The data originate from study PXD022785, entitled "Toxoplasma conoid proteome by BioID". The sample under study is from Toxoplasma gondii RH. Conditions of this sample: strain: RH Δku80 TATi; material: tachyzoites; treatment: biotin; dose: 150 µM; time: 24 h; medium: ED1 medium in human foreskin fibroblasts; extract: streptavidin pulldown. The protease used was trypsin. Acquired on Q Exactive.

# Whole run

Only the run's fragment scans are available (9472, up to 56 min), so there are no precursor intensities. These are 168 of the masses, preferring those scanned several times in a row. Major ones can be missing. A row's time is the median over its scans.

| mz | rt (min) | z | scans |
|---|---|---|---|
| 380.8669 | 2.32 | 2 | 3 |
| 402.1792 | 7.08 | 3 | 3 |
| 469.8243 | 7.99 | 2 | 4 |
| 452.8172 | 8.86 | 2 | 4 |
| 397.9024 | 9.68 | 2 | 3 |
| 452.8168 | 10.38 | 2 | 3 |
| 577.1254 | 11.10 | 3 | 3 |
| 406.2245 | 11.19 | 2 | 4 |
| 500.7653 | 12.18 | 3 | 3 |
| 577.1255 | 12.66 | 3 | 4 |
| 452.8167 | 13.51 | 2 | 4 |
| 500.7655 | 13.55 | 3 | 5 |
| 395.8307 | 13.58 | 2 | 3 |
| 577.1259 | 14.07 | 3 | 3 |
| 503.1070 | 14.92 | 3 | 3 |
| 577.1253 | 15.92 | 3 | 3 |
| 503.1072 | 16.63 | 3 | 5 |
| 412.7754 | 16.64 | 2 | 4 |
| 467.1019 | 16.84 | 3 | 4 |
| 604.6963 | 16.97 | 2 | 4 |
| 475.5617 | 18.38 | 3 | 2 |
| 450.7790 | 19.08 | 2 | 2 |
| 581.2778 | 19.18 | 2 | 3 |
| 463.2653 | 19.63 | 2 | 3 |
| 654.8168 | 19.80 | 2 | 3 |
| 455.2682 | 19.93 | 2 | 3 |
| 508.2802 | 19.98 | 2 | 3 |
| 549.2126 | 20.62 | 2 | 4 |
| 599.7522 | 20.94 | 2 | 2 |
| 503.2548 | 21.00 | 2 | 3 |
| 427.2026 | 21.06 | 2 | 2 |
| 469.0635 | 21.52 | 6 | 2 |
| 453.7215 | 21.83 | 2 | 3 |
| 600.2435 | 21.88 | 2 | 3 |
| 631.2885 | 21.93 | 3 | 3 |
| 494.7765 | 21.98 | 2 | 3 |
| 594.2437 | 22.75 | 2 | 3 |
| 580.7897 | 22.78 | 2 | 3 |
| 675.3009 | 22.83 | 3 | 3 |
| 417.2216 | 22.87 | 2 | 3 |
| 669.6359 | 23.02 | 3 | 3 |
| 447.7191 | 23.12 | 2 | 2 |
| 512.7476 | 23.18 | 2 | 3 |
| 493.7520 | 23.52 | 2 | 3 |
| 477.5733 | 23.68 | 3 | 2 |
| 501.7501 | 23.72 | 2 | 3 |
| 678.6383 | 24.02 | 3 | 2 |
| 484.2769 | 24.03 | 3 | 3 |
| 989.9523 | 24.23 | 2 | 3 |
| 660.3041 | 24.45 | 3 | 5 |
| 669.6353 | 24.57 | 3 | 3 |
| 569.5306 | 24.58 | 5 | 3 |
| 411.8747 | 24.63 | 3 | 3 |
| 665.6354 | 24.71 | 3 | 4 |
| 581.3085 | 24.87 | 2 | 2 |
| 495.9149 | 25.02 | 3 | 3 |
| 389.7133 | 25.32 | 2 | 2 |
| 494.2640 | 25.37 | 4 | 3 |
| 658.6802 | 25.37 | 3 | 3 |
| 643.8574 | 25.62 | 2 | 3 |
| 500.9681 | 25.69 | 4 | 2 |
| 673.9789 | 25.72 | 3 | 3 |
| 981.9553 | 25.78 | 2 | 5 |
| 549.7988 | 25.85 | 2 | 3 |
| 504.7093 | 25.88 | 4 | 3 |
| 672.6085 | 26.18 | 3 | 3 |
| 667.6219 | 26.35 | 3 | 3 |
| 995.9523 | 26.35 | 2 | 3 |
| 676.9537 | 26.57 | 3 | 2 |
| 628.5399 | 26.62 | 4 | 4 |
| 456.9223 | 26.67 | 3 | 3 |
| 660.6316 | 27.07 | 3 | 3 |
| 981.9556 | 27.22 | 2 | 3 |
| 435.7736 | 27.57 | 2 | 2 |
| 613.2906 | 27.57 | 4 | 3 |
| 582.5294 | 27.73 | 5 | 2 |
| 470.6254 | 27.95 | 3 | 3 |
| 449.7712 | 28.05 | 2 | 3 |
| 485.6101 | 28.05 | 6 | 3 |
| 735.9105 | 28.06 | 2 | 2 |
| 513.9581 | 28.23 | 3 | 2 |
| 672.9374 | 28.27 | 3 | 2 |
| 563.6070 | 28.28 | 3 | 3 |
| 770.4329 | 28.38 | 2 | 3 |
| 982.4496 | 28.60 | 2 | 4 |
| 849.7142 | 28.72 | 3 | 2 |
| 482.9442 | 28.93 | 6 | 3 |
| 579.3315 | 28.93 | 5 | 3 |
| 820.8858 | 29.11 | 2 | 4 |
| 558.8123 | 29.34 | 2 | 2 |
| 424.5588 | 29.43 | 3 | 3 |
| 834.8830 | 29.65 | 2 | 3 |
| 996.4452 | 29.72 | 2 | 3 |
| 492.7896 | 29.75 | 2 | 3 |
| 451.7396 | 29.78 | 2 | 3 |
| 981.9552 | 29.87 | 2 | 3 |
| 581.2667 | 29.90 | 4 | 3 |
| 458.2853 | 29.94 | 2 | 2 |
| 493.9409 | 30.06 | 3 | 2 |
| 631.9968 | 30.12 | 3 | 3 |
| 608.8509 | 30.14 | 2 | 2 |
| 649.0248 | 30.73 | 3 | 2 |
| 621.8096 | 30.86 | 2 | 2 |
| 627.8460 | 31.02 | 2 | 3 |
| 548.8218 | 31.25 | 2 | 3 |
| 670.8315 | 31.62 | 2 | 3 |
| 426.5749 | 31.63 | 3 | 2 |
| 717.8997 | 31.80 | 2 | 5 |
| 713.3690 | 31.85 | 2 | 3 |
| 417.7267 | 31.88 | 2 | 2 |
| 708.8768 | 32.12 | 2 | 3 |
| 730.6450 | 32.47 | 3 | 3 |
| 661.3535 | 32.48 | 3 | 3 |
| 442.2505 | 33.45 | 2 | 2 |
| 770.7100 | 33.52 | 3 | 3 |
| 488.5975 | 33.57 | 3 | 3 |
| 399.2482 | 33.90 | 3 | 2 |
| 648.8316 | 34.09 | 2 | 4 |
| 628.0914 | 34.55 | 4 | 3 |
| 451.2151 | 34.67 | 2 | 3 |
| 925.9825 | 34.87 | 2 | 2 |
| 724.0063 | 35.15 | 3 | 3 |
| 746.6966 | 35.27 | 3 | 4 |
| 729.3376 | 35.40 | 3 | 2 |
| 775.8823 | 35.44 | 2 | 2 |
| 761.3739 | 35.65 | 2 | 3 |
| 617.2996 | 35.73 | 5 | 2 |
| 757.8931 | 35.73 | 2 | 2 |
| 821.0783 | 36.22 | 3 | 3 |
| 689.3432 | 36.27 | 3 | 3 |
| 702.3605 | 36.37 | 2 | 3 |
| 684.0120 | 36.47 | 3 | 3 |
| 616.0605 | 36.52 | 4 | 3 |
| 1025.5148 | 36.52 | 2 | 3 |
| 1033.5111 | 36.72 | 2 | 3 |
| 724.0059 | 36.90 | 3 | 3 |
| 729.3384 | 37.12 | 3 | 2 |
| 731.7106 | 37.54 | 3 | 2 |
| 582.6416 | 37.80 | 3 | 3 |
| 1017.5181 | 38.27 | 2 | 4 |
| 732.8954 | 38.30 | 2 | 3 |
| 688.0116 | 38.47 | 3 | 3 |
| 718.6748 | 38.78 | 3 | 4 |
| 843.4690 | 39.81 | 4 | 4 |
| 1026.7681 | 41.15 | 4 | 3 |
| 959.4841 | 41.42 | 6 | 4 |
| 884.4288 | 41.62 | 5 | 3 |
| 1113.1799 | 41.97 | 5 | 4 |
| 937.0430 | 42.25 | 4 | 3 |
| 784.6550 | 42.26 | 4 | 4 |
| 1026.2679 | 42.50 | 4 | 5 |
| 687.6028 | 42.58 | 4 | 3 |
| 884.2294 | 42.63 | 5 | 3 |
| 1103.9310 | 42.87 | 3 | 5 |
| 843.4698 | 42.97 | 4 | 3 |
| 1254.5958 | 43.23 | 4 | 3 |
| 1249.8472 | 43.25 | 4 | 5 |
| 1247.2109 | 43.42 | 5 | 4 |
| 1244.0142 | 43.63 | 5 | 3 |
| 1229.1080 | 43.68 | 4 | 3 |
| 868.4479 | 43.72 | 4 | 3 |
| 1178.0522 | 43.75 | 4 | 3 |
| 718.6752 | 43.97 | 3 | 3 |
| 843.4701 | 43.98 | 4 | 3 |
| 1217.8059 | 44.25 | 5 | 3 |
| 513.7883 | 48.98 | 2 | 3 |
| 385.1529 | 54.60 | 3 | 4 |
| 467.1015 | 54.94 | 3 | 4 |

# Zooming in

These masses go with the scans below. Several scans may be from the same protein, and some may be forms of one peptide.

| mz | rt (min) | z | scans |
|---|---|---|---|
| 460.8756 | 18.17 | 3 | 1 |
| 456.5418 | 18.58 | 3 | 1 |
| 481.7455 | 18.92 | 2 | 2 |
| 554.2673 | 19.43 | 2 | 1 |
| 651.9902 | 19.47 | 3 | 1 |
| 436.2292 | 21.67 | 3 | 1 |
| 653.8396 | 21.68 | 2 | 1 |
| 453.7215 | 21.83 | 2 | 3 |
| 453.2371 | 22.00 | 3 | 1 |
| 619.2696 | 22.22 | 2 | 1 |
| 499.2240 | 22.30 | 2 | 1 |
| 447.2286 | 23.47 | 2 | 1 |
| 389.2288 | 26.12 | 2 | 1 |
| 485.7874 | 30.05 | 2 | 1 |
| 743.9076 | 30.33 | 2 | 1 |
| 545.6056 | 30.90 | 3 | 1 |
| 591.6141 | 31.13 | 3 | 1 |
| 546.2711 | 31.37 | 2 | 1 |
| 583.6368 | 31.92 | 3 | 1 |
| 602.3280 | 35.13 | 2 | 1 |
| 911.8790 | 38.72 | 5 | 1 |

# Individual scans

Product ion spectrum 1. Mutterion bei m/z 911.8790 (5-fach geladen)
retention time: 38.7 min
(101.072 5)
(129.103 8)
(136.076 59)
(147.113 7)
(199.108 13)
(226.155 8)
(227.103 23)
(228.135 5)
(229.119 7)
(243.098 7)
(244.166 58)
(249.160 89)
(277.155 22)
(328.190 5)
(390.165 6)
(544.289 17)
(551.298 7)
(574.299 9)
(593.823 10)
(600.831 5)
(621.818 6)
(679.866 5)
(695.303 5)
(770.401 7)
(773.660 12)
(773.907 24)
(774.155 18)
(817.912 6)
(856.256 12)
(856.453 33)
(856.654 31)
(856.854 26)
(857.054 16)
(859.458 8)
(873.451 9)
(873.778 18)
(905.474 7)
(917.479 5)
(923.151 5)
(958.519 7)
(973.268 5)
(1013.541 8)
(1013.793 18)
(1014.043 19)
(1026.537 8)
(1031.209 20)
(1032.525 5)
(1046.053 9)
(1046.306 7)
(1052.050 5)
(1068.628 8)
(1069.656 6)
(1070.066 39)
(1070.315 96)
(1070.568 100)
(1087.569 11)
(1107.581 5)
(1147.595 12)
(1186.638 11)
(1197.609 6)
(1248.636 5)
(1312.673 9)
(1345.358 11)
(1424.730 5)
Proposed peptides: unassigned

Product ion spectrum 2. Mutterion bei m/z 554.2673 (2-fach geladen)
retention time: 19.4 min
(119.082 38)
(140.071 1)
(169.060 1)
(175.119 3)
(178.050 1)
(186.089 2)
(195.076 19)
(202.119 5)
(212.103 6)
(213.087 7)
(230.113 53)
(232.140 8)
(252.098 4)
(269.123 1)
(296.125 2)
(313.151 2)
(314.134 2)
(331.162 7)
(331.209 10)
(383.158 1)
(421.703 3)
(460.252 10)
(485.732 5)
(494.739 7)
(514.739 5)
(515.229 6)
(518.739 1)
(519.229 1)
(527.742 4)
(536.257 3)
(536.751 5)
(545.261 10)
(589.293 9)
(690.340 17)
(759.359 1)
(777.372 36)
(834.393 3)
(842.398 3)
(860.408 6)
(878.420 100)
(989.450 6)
Proposed peptides:
  TQTSTEEVGR | 0.99
Fragment ions: y1 = 175.119 | a2 = 202.119 | b2-H2O = 212.103 | b2-NH3 = 213.087 | b2 = 230.113 | y2 = 232.140 | b3-H2O = 313.151 | b3-NH3 = 314.134 | b3 = 331.162 | y3 = 331.209 | y4 = 460.252 | y9-H2O++ = 494.739 | p-H2O++ = 545.261 | y5 = 589.293 | y6 = 690.340 | y7-H2O = 759.359 | y7 = 777.372 | y8-H2O = 860.408 | y8 = 878.420 | y9-NH3 = 989.450

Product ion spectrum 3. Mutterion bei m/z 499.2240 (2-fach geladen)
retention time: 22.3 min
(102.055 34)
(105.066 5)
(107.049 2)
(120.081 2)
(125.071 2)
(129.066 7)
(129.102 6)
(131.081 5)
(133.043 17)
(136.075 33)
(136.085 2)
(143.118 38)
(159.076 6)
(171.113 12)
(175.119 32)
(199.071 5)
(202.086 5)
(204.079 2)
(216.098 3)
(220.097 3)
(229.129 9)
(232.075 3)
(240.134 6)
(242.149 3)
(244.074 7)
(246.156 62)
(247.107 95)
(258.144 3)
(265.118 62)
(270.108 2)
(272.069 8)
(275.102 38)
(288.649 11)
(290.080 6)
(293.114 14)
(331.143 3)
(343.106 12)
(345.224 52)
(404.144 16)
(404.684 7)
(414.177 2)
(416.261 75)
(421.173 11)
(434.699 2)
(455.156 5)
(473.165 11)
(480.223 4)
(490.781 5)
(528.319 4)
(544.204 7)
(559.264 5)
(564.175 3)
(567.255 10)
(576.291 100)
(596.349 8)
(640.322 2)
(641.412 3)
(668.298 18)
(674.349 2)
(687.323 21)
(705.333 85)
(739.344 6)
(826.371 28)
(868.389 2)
Proposed peptides:
  EYEC[Carbamidomethyl]AVAR | 0.99
Fragment ions: a1 = 102.055 | immonium C(cam) = 133.043 | immonium Y = 136.075 | int. AV-CO = 143.118 | int. AV = 171.113 | y1 = 175.119 | int. C[Carbamidomethyl]A-CO = 204.079 | y2-NH3 = 229.129 | int. C[Carbamidomethyl]A = 232.075 | int. AVA = 242.149 | y2 = 246.156 | a2 = 265.118 | int. EC[Carbamidomethyl]-H2O = 272.069 | b2-H2O = 275.102 | y5++ = 288.649 | int. EC[Carbamidomethyl] = 290.080 | b2 = 293.114 | int. C[Carbamidomethyl]AV = 331.143 | y3 = 345.224 | b3-H2O = 404.144 | y4 = 416.261 | y7++ = 434.699 | y5-NH3 = 559.264 | b4-H2O = 564.175 | y5 = 576.291 | y6-H2O = 687.323 | y6 = 705.333 | y7 = 868.389

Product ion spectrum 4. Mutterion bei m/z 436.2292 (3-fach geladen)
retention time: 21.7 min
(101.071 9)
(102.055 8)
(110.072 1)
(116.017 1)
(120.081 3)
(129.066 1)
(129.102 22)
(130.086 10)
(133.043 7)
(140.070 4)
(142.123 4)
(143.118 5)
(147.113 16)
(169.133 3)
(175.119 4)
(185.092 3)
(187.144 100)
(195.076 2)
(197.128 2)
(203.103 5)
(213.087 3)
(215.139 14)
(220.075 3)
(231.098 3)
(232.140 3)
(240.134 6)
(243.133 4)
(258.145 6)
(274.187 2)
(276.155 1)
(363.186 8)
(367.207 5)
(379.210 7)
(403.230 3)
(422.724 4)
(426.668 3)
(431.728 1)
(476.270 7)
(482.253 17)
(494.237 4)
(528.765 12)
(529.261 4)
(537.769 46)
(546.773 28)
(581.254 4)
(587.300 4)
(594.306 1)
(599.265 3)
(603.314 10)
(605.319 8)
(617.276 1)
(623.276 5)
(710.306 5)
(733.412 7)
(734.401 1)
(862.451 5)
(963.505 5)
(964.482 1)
Proposed peptides:
  TIETEKELSEK | 0.99
Fragment ions: immonium E = 102.055 | y1-H2O = 129.102 | y1-NH3 = 130.086 | y1 = 147.113 | a2 = 187.144 | b2-H2O = 197.128 | int. ET-CO = 203.103 | int. ET-H2O = 213.087 | b2 = 215.139 | int. ET = 231.098 | int. IE = 243.133 | y2-H2O = 258.145 | y2 = 276.155 | y3 = 363.186 | y6++ = 367.207 | y7-H2O++ = 422.724 | y7++ = 431.728 | y4 = 476.270 | y8++ = 482.253 | y9-H2O++ = 537.769 | y9++ = 546.773 | y5-H2O = 587.300 | y10-H2O++ = 594.306 | y10++ = 603.314 | y5 = 605.319 | y6 = 733.412 | y7 = 862.451 | y8 = 963.505

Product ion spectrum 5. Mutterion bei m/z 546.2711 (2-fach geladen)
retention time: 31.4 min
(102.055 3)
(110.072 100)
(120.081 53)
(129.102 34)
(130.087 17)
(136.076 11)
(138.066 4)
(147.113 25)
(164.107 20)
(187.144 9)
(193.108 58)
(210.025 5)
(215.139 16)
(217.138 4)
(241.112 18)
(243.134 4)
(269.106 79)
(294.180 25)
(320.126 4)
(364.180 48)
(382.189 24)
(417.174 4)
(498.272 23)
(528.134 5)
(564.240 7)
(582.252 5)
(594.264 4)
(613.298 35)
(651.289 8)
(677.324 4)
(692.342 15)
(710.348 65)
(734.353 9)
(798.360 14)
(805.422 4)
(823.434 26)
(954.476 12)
Proposed peptides:
  HMLPN[Deamidated]GFFK | 0.99
Fragment ions: immonium H = 110.072 | immonium F = 120.081 | y1-H2O = 129.102 | y1-NH3 = 130.087 | y1 = 147.113 | a2 = 241.112 | b2 = 269.106 | y2 = 294.180 | int. N[Deamidated]GF = 320.126 | b3-H2O = 364.180 | b3 = 382.189 | int. PN[Deamidated]GF = 417.174 | y4 = 498.272 | b5 = 594.264 | y5 = 613.298 | b6 = 651.289 | y6 = 710.348 | b7 = 798.360 | y7 = 823.434 | y8 = 954.476

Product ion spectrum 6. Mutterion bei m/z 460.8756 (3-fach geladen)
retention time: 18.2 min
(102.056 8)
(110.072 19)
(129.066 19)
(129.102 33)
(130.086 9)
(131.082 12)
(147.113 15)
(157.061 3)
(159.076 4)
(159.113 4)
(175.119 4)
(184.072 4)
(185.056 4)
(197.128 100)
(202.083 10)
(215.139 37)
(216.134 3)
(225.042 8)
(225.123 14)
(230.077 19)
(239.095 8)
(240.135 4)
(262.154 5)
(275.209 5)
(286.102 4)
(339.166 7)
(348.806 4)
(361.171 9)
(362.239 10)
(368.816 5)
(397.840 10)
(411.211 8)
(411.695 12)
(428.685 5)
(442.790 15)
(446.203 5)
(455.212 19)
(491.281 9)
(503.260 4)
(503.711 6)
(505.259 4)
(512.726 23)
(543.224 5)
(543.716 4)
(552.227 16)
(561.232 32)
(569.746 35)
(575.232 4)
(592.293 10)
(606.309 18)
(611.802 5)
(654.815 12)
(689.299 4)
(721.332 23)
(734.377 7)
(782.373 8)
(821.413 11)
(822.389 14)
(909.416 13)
Proposed peptides:
  EINDSTDDESKK | 0.99
Fragment ions: a1 = 102.056 | y1-H2O = 129.102 | y1-NH3 = 130.086 | y1 = 147.113 | int. ND-CO = 202.083 | a2 = 215.139 | int. SK = 216.134 | b2-H2O = 225.123 | int. ND = 230.077 | y2 = 275.209 | b3-H2O = 339.166 | y6++ = 361.171 | y3 = 362.239 | y7++ = 411.695 | y8-H2O++ = 446.203 | y8++ = 455.212 | y4 = 491.281 | y9++ = 512.726 | y10-NH3++ = 561.232 | y10++ = 569.746 | y5 = 606.309 | y6 = 721.332 | y7 = 822.389 | y8 = 909.416

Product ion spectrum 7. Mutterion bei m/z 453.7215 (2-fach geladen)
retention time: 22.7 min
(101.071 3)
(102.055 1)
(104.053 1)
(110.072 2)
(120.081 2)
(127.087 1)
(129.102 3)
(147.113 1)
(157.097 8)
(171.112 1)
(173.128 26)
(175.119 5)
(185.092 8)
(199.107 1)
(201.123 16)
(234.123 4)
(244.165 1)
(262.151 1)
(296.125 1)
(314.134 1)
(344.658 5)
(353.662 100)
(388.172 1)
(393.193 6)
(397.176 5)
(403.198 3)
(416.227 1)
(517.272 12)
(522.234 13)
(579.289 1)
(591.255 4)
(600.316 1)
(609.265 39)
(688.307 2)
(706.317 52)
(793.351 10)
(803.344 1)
Proposed peptides:
  ISPSEMSR | 0.99
Fragment ions: immonium E = 102.055 | immonium M = 104.053 | int. SP-CO = 157.097 | a2 = 173.128 | y1 = 175.119 | int. SP = 185.092 | b2 = 201.123 | y2 = 262.151 | int. PSE-H2O = 296.125 | int. PSE = 314.134 | y6-H2O++ = 344.658 | y6++ = 353.662 | y7-H2O++ = 388.172 | y3 = 393.193 | y7++ = 397.176 | y4 = 522.234 | y5-H2O = 591.255 | y5 = 609.265 | y6-H2O = 688.307 | y6 = 706.317 | y7 = 793.351

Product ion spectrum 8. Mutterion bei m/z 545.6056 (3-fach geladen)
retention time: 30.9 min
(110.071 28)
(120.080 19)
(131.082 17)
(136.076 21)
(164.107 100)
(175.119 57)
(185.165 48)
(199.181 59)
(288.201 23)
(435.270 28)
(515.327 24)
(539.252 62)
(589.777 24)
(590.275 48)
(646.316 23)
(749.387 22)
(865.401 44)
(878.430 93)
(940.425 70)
Proposed peptides:
  ETLLTHDSDSTFLR | 0.99
Fragment ions: immonium H = 110.071 | immonium F = 120.080 | y1 = 175.119 | y2 = 288.201 | y3 = 435.270 | y9++ = 539.252 | y10++ = 589.777 | y11++ = 646.316 | y8 = 940.425

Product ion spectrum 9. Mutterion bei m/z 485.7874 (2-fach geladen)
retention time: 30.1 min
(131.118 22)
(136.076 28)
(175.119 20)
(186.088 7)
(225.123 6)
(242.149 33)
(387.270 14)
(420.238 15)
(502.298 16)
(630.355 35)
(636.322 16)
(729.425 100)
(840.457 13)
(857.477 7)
Proposed peptides:
  IQVQDVIR | 0.99
Fragment ions: y1 = 175.119 | b2-NH3 = 225.123 | b2 = 242.149 | y3 = 387.270 | y7-H2O++ = 420.238 | y4 = 502.298 | y5 = 630.355 | y6 = 729.425 | y7-NH3 = 840.457 | y7 = 857.477

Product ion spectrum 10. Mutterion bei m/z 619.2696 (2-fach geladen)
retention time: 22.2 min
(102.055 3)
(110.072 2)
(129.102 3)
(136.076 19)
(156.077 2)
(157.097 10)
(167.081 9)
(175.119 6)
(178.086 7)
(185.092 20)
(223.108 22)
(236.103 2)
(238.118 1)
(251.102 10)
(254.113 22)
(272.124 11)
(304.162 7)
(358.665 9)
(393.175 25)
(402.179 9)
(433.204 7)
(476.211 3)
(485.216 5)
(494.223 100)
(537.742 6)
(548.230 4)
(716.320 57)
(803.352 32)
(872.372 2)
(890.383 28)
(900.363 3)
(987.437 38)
Proposed peptides:
  YSPSSPADEER | 0.99
Fragment ions: immonium E = 102.055 | immonium Y = 136.076 | int. SP-CO = 157.097 | int. SP-H2O = 167.081 | y1 = 175.119 | int. SP = 185.092 | a2 = 223.108 | b2 = 251.102 | int. SPS-H2O = 254.113 | int. SPS = 272.124 | y2 = 304.162 | y6++ = 358.665 | y7-H2O++ = 393.175 | y7++ = 402.179 | y3 = 433.204 | y9-H2O++ = 485.216 | y9++ = 494.223 | y10++ = 537.742 | y4 = 548.230 | y6 = 716.320 | y7 = 803.352 | y8-H2O = 872.372 | y8 = 890.383 | y9 = 987.437

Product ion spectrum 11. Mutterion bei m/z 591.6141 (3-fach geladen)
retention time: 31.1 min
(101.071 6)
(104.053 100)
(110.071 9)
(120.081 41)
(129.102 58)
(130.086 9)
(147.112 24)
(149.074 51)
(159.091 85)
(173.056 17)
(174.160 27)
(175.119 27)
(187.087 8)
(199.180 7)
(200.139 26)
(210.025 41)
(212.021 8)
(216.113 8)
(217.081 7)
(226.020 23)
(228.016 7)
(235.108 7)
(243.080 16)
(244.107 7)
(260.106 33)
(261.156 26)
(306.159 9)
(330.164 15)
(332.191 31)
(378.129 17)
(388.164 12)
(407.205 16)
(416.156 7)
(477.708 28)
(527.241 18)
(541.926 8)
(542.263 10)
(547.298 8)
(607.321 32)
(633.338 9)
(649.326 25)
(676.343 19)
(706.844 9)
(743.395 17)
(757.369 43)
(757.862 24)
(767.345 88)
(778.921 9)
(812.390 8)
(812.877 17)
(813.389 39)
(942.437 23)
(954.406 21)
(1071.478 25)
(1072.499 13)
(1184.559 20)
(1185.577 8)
Proposed peptides:
  MQTDILEEHEQLMR | 0.99
Fragment ions: immonium Q = 101.071 | immonium M = 104.053 | immonium H = 110.071 | y1 = 175.119 | b2-NH3 = 243.080 | b2 = 260.106 | y2 = 306.159 | y5-NH3++ = 330.164 | y6++ = 407.205 | y8-H2O++ = 527.241 | y4 = 547.298 | y10++ = 649.326 | y5 = 676.343 | y11++ = 706.844 | y12++ = 757.369 | y13-H2O++ = 812.390 | y13-NH3++ = 812.877 | y6 = 813.389 | y7 = 942.437 | y8 = 1071.478 | y9 = 1184.559

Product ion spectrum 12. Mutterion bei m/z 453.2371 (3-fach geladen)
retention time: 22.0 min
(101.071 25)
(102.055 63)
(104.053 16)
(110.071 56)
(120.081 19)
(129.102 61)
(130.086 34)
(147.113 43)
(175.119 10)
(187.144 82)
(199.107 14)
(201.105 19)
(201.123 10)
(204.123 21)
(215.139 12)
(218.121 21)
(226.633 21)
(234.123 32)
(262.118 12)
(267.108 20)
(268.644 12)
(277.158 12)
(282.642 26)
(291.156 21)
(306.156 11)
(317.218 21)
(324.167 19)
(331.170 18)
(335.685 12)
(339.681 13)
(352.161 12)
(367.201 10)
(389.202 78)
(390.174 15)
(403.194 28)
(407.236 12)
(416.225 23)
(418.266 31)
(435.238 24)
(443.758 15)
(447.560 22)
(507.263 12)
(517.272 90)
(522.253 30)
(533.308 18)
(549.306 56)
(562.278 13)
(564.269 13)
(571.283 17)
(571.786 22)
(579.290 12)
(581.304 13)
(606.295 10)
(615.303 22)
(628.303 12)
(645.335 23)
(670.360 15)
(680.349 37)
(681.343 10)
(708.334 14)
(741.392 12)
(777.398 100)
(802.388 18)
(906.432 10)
Proposed peptides:
  KSVHEPMMTGLK | 0.99
Fragment ions: immonium E = 102.055 | immonium M = 104.053 | immonium H = 110.071 | y1-H2O = 129.102 | y1-NH3 = 130.086 | y1 = 147.113 | b2-NH3 = 199.107 | y4-NH3++ = 201.123 | b4-NH3++ = 218.121 | b4++ = 226.633 | int. HE = 267.108 | b5-NH3++ = 282.642 | b5++ = 291.156 | int. SVH-H2O = 306.156 | y3 = 317.218 | int. SVH = 324.167 | b6-NH3++ = 331.170 | b6++ = 339.681 | y7++ = 389.202 | y4 = 418.266 | b4-NH3 = 435.238 | p-NH3+++ = 447.560 | y9++ = 522.253 | y5 = 549.306 | y10++ = 571.786 | b5 = 581.304 | b11++ = 606.295 | y11++ = 615.303 | y6 = 680.349 | y7 = 777.398 | y8 = 906.432

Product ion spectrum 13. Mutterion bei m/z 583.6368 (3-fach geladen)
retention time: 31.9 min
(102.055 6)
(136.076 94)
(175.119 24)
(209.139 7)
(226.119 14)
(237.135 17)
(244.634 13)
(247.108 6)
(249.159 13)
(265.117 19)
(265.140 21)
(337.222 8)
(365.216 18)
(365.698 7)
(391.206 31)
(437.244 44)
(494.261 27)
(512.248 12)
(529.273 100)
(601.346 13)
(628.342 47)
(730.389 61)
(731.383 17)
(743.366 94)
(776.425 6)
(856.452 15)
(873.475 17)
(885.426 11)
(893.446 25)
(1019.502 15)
Proposed peptides:
  HVPGPIEYIDVPQER | 0.99
Fragment ions: immonium E = 102.055 | immonium Y = 136.076 | y1 = 175.119 | a2 = 209.139 | int. PQ = 226.119 | b2 = 237.135 | b5++ = 244.634 | y4++ = 265.140 | int. PGPI = 365.216 | b7++ = 365.698 | b4 = 391.206 | int. PGPIE = 494.261 | y4-NH3 = 512.248 | y4 = 529.273 | b6 = 601.346 | y5 = 628.342 | b7 = 730.389 | y6 = 743.366 | y7 = 856.452 | b8 = 893.446

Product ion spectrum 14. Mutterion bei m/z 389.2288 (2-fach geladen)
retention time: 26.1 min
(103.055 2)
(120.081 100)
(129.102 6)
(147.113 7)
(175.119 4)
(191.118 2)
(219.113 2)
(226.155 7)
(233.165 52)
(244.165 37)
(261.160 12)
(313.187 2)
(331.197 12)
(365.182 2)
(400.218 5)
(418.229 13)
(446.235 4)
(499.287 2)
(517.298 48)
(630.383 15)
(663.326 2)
Proposed peptides:
  FLVSSPK | 0.99
Fragment ions: immonium F = 120.081 | y1-H2O = 129.102 | y1 = 147.113 | y2-H2O = 226.155 | a2 = 233.165 | y2 = 244.165 | b2 = 261.160 | y3-H2O = 313.187 | y3 = 331.197 | y4-H2O = 400.218 | y4 = 418.229 | y5-H2O = 499.287 | y5 = 517.298 | y6 = 630.383

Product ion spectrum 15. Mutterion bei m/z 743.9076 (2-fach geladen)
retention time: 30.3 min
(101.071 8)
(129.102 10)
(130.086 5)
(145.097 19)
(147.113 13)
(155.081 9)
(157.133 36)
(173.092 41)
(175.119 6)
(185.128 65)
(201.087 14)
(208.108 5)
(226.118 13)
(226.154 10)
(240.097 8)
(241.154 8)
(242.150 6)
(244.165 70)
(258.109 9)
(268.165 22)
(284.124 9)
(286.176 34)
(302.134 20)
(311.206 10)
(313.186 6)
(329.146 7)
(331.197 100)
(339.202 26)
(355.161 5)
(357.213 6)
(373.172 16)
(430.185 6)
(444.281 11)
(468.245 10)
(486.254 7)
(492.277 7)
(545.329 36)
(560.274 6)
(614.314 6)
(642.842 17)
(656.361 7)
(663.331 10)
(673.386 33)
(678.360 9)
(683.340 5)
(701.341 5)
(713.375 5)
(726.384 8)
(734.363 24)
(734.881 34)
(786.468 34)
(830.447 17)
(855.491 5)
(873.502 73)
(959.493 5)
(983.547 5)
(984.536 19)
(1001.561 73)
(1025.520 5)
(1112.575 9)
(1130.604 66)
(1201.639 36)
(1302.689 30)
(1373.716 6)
Proposed peptides:
  IATAEQSLQTLSPK | 0.99
Fragment ions: immonium Q = 101.071 | y1-H2O = 129.102 | y1-NH3 = 130.086 | int. AT-CO = 145.097 | y1 = 147.113 | int. AT-H2O = 155.081 | a2 = 157.133 | int. AT = 173.092 | b2 = 185.128 | int. AE = 201.087 | y2-H2O = 226.154 | int. EQ-H2O = 240.097 | int. LQ = 242.150 | y2 = 244.165 | int. EQ = 258.109 | b3-H2O = 268.165 | int. TAE-H2O = 284.124 | b3 = 286.176 | int. TAE = 302.134 | y3-H2O = 313.186 | int. AEQ = 329.146 | y3 = 331.197 | b4-H2O = 339.202 | b4 = 357.213 | int. ATAE = 373.172 | y4 = 444.281 | b5-H2O = 468.245 | b5 = 486.254 | y9-H2O++ = 492.277 | y5 = 545.329 | b6 = 614.314 | y12-H2O++ = 642.842 | y6-NH3 = 656.361 | y6 = 673.386 | y13-H2O++ = 678.360 | b7-H2O = 683.340 | b7 = 701.341 | y7 = 786.468 | y8-H2O = 855.491 | y8 = 873.502 | y9-H2O = 983.547 | y9-NH3 = 984.536 | y9 = 1001.561 | b10-H2O = 1025.520 | y10 = 1130.604 | y11 = 1201.639 | y12 = 1302.689 | y13 = 1373.716

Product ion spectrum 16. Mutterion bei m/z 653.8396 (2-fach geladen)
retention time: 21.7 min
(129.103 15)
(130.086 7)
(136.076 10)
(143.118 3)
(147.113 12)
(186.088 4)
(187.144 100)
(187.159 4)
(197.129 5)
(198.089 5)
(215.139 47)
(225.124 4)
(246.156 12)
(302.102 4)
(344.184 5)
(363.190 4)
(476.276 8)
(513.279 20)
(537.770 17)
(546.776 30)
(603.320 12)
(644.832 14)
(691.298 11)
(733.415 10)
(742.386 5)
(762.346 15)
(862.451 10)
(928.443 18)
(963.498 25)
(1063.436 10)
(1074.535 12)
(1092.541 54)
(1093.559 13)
The same neutral mass as scan 4, in a different charge state and at about the same time. The peaks in common include that scan's y1, y3, y4, y6, y7, y8, y9++ and y10++.
Proposed peptides:
  TIETEKELSEK | 0.99
Fragment ions: y1-H2O = 129.103 | y1-NH3 = 130.086 | y1 = 147.113 | a2 = 187.144 | b2-H2O = 197.129 | b2 = 215.139 | b3 = 344.184 | y3 = 363.190 | y4 = 476.276 | y9-H2O++ = 537.770 | y9++ = 546.776 | y10++ = 603.320 | p-H2O++ = 644.832 | y6 = 733.415 | y7 = 862.451 | y8 = 963.498 | y9-H2O = 1074.535 | y9 = 1092.541

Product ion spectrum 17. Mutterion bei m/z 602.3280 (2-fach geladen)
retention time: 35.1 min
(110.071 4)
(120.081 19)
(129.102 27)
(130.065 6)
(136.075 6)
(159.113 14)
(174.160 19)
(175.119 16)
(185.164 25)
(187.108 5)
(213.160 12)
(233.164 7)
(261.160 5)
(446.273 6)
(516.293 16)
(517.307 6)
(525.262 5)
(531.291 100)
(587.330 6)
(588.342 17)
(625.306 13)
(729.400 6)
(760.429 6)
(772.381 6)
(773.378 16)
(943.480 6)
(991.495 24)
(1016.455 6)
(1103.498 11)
Proposed peptides:
  VIFDAAAPPFR | 0.90
Fragment ions: immonium F = 120.081 | y1 = 175.119 | a2 = 185.164 | b2 = 213.160 | y4 = 516.293 | y5 = 587.330 | y7 = 729.400 | y9 = 991.495

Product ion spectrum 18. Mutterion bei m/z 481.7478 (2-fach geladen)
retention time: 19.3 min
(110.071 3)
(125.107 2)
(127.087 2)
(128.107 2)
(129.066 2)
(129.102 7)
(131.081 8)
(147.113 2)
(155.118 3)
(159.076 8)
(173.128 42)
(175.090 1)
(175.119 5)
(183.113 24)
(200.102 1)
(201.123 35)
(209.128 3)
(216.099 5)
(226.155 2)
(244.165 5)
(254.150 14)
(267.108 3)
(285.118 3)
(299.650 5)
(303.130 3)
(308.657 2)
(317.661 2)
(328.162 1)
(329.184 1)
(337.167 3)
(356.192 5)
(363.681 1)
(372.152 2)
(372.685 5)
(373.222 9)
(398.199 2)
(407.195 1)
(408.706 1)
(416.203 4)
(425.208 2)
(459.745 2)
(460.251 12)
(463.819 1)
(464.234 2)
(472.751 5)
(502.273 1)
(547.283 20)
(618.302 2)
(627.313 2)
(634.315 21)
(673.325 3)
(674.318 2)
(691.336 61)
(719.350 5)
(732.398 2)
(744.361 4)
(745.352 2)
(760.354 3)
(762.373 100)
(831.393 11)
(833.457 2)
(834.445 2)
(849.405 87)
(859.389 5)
Proposed peptides:
  ISAGSSSPTR | 0.99
Fragment ions: int. AG = 129.066 | int. SA-CO = 131.081 | int. SA = 159.076 | a2 = 173.128 | y1 = 175.119 | b2-H2O = 183.113 | b2 = 201.123 | int. SAG = 216.099 | a3 = 244.165 | b3-H2O = 254.150 | int. SAGS = 303.130 | y6-H2O++ = 308.657 | y6++ = 317.661 | b4 = 329.184 | y7-H2O++ = 337.167 | y3-NH3 = 356.192 | y8-H2O++ = 372.685 | y3 = 373.222 | b5-H2O = 398.199 | y9-H2O++ = 416.203 | y9++ = 425.208 | y4 = 460.251 | y5 = 547.283 | y6 = 634.315 | y7-H2O = 673.325 | y7 = 691.336 | y8-H2O = 744.361 | y8-NH3 = 745.352 | y8 = 762.373 | y9-H2O = 831.393 | y9 = 849.405

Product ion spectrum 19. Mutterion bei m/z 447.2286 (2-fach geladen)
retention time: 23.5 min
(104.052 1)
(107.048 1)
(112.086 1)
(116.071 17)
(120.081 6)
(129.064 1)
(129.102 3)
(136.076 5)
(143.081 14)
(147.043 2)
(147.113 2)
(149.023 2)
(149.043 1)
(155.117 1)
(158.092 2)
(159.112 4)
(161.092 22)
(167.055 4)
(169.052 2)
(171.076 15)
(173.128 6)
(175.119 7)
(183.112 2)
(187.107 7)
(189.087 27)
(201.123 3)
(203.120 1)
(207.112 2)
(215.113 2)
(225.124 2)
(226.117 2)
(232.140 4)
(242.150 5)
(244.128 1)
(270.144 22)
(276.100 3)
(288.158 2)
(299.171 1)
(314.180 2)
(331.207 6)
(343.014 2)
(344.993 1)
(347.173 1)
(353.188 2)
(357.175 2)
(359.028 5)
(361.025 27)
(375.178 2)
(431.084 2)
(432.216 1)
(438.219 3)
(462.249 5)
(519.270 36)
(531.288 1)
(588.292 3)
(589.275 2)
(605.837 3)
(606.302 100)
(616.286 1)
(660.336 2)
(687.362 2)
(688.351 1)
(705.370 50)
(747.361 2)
Proposed peptides:
  STVSGMVGR | 0.99
Fragment ions: immonium M = 104.052 | immonium R-NH3 = 112.086 | y1-NH3 = 158.092 | int. VS-CO = 159.112 | a2 = 161.092 | b2-H2O = 171.076 | int. TV-CO = 173.128 | y1 = 175.119 | int. TV-H2O = 183.112 | int. VS = 187.107 | b2 = 189.087 | int. TV = 201.123 | y2-NH3 = 215.113 | int. VSG-H2O = 226.117 | y2 = 232.140 | int. VSG = 244.128 | b3-H2O = 270.144 | int. SGM = 276.100 | b3 = 288.158 | y3-NH3 = 314.180 | y3 = 331.207 | y7++ = 353.188 | b4-H2O = 357.175 | p-H2O++ = 438.219 | y4 = 462.249 | y5 = 519.270 | y6-H2O = 588.292 | y6-NH3 = 589.275 | y6 = 606.302 | y7-H2O = 687.362 | y7 = 705.370

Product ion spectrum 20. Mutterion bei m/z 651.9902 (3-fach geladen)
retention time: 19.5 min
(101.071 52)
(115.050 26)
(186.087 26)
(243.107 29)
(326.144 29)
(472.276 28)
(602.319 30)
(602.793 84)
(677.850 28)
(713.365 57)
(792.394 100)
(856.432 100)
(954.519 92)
Proposed peptides:
  GGQGASAASGQQPQEKPVEK | 0.90
Fragment ions: immonium Q = 101.071 | b2 = 115.050 | int. GQ = 186.087 | b3 = 243.107 | y4 = 472.276 | y12++ = 677.850 | y13++ = 713.365 | y15++ = 792.394 | y17++ = 856.432 | y8 = 954.519

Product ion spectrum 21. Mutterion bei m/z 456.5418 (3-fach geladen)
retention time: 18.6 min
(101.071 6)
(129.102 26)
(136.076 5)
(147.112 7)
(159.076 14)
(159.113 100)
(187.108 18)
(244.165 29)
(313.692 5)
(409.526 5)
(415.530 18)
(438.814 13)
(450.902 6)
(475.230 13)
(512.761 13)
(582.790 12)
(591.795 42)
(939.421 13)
Proposed peptides: no peptide assigned

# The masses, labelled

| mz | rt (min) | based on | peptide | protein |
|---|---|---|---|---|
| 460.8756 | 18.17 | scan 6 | EINDSTDDESKK | ATP synthase subunit alpha (A0A0F7UU73) |
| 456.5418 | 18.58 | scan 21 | unlabelled | - |
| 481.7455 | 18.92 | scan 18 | ISAGSSSPTR | Reticulon-like protein (B9PMP2) |
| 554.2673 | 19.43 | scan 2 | TQTSTEEVGR | ATP synthase subunit alpha (A0A0F7UU73) |
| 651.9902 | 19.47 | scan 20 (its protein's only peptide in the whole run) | GGQGASAASGQQPQEKPVEK | N-alpha-acetyltransferase 40 (B6KJA4) (rests on one peptide) |
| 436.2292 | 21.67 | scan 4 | TIETEKELSEK | ATP synthase subunit alpha (A0A0F7UU73) |
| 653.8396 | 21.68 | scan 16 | TIETEKELSEK | ATP synthase subunit alpha (A0A0F7UU73) |
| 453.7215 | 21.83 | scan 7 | ISPSEMSR | ATP synthase subunit alpha (A0A0F7UU73) |
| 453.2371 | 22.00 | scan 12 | KSVHEPMMTGLK | ATP synthase subunit alpha (A0A0F7UU73) |
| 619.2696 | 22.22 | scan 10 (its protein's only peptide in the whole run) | YSPSSPADEER | Putative integral membrane protein (B9PJV3) (rests on one peptide) |
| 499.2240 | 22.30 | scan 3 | EYEC[Carbamidomethyl]AVAR | Reticulon-like protein (B9PMP2) |
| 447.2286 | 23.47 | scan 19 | STVSGMVGR | Reticulon-like protein (B9PMP2) |
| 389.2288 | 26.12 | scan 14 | FLVSSPK | Ribosomal protein L32, putative (B6KLD4) |
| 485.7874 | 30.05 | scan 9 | IQVQDVIR | Alveolin domain containing intermediate filament IMC13 (B9PWN6) |
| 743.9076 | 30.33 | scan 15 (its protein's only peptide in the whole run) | IATAEQSLQTLSPK | Putative transmembrane protein (B6K9A2) (rests on one peptide) |
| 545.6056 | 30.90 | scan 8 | ETLLTHDSDSTFLR | Uncharacterized protein (A0A7J6K4B4) |
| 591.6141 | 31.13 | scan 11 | MQTDILEEHEQLMR | Uncharacterized protein (A0A7J6K4B4) |
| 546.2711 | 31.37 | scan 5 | HMLPN[Deamidated]GFFK | Ribosomal protein L32, putative (B6KLD4) |
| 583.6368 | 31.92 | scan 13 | HVPGPIEYIDVPQER | Alveolin domain containing intermediate filament IMC13 (B9PWN6) |
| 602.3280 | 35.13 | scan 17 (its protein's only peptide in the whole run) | VIFDAAAPPFR | ATPase, AFG1 family domain-containing protein (B6KSV5) (rests on one peptide) |
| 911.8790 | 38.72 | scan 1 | unlabelled | - |

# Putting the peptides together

- Scans 2, 4, 6, 7, 12 and 16: 5 peptides of ATP synthase subunit alpha (BN1205_044830, A0A0F7UU73). These scans cover residues 54-61, 72-81, 191-202, 239-250 and 534-544 of its 565 residues.
- Scans 3, 18 and 19: 3 peptides of Reticulon-like protein (BN1205_067430, B9PMP2). These scans cover residues 4-21 and 90-98 of its 196 residues.
- Scans 5 and 14: 2 peptides of Ribosomal protein L32, putative (BN1205_108820, B6KLD4). These scans cover residues 67-82 of its 134 residues.
- Scans 8 and 11: 2 peptides of Uncharacterized protein (TGRH88_076150, A0A7J6K4B4). These scans cover residues 98-125 of its 208 residues.
- Scans 9 and 13: 2 peptides of Alveolin domain containing intermediate filament IMC13 (BN1205_056730, B9PWN6). These scans cover residues 56-63 and 178-192 of its 398 residues.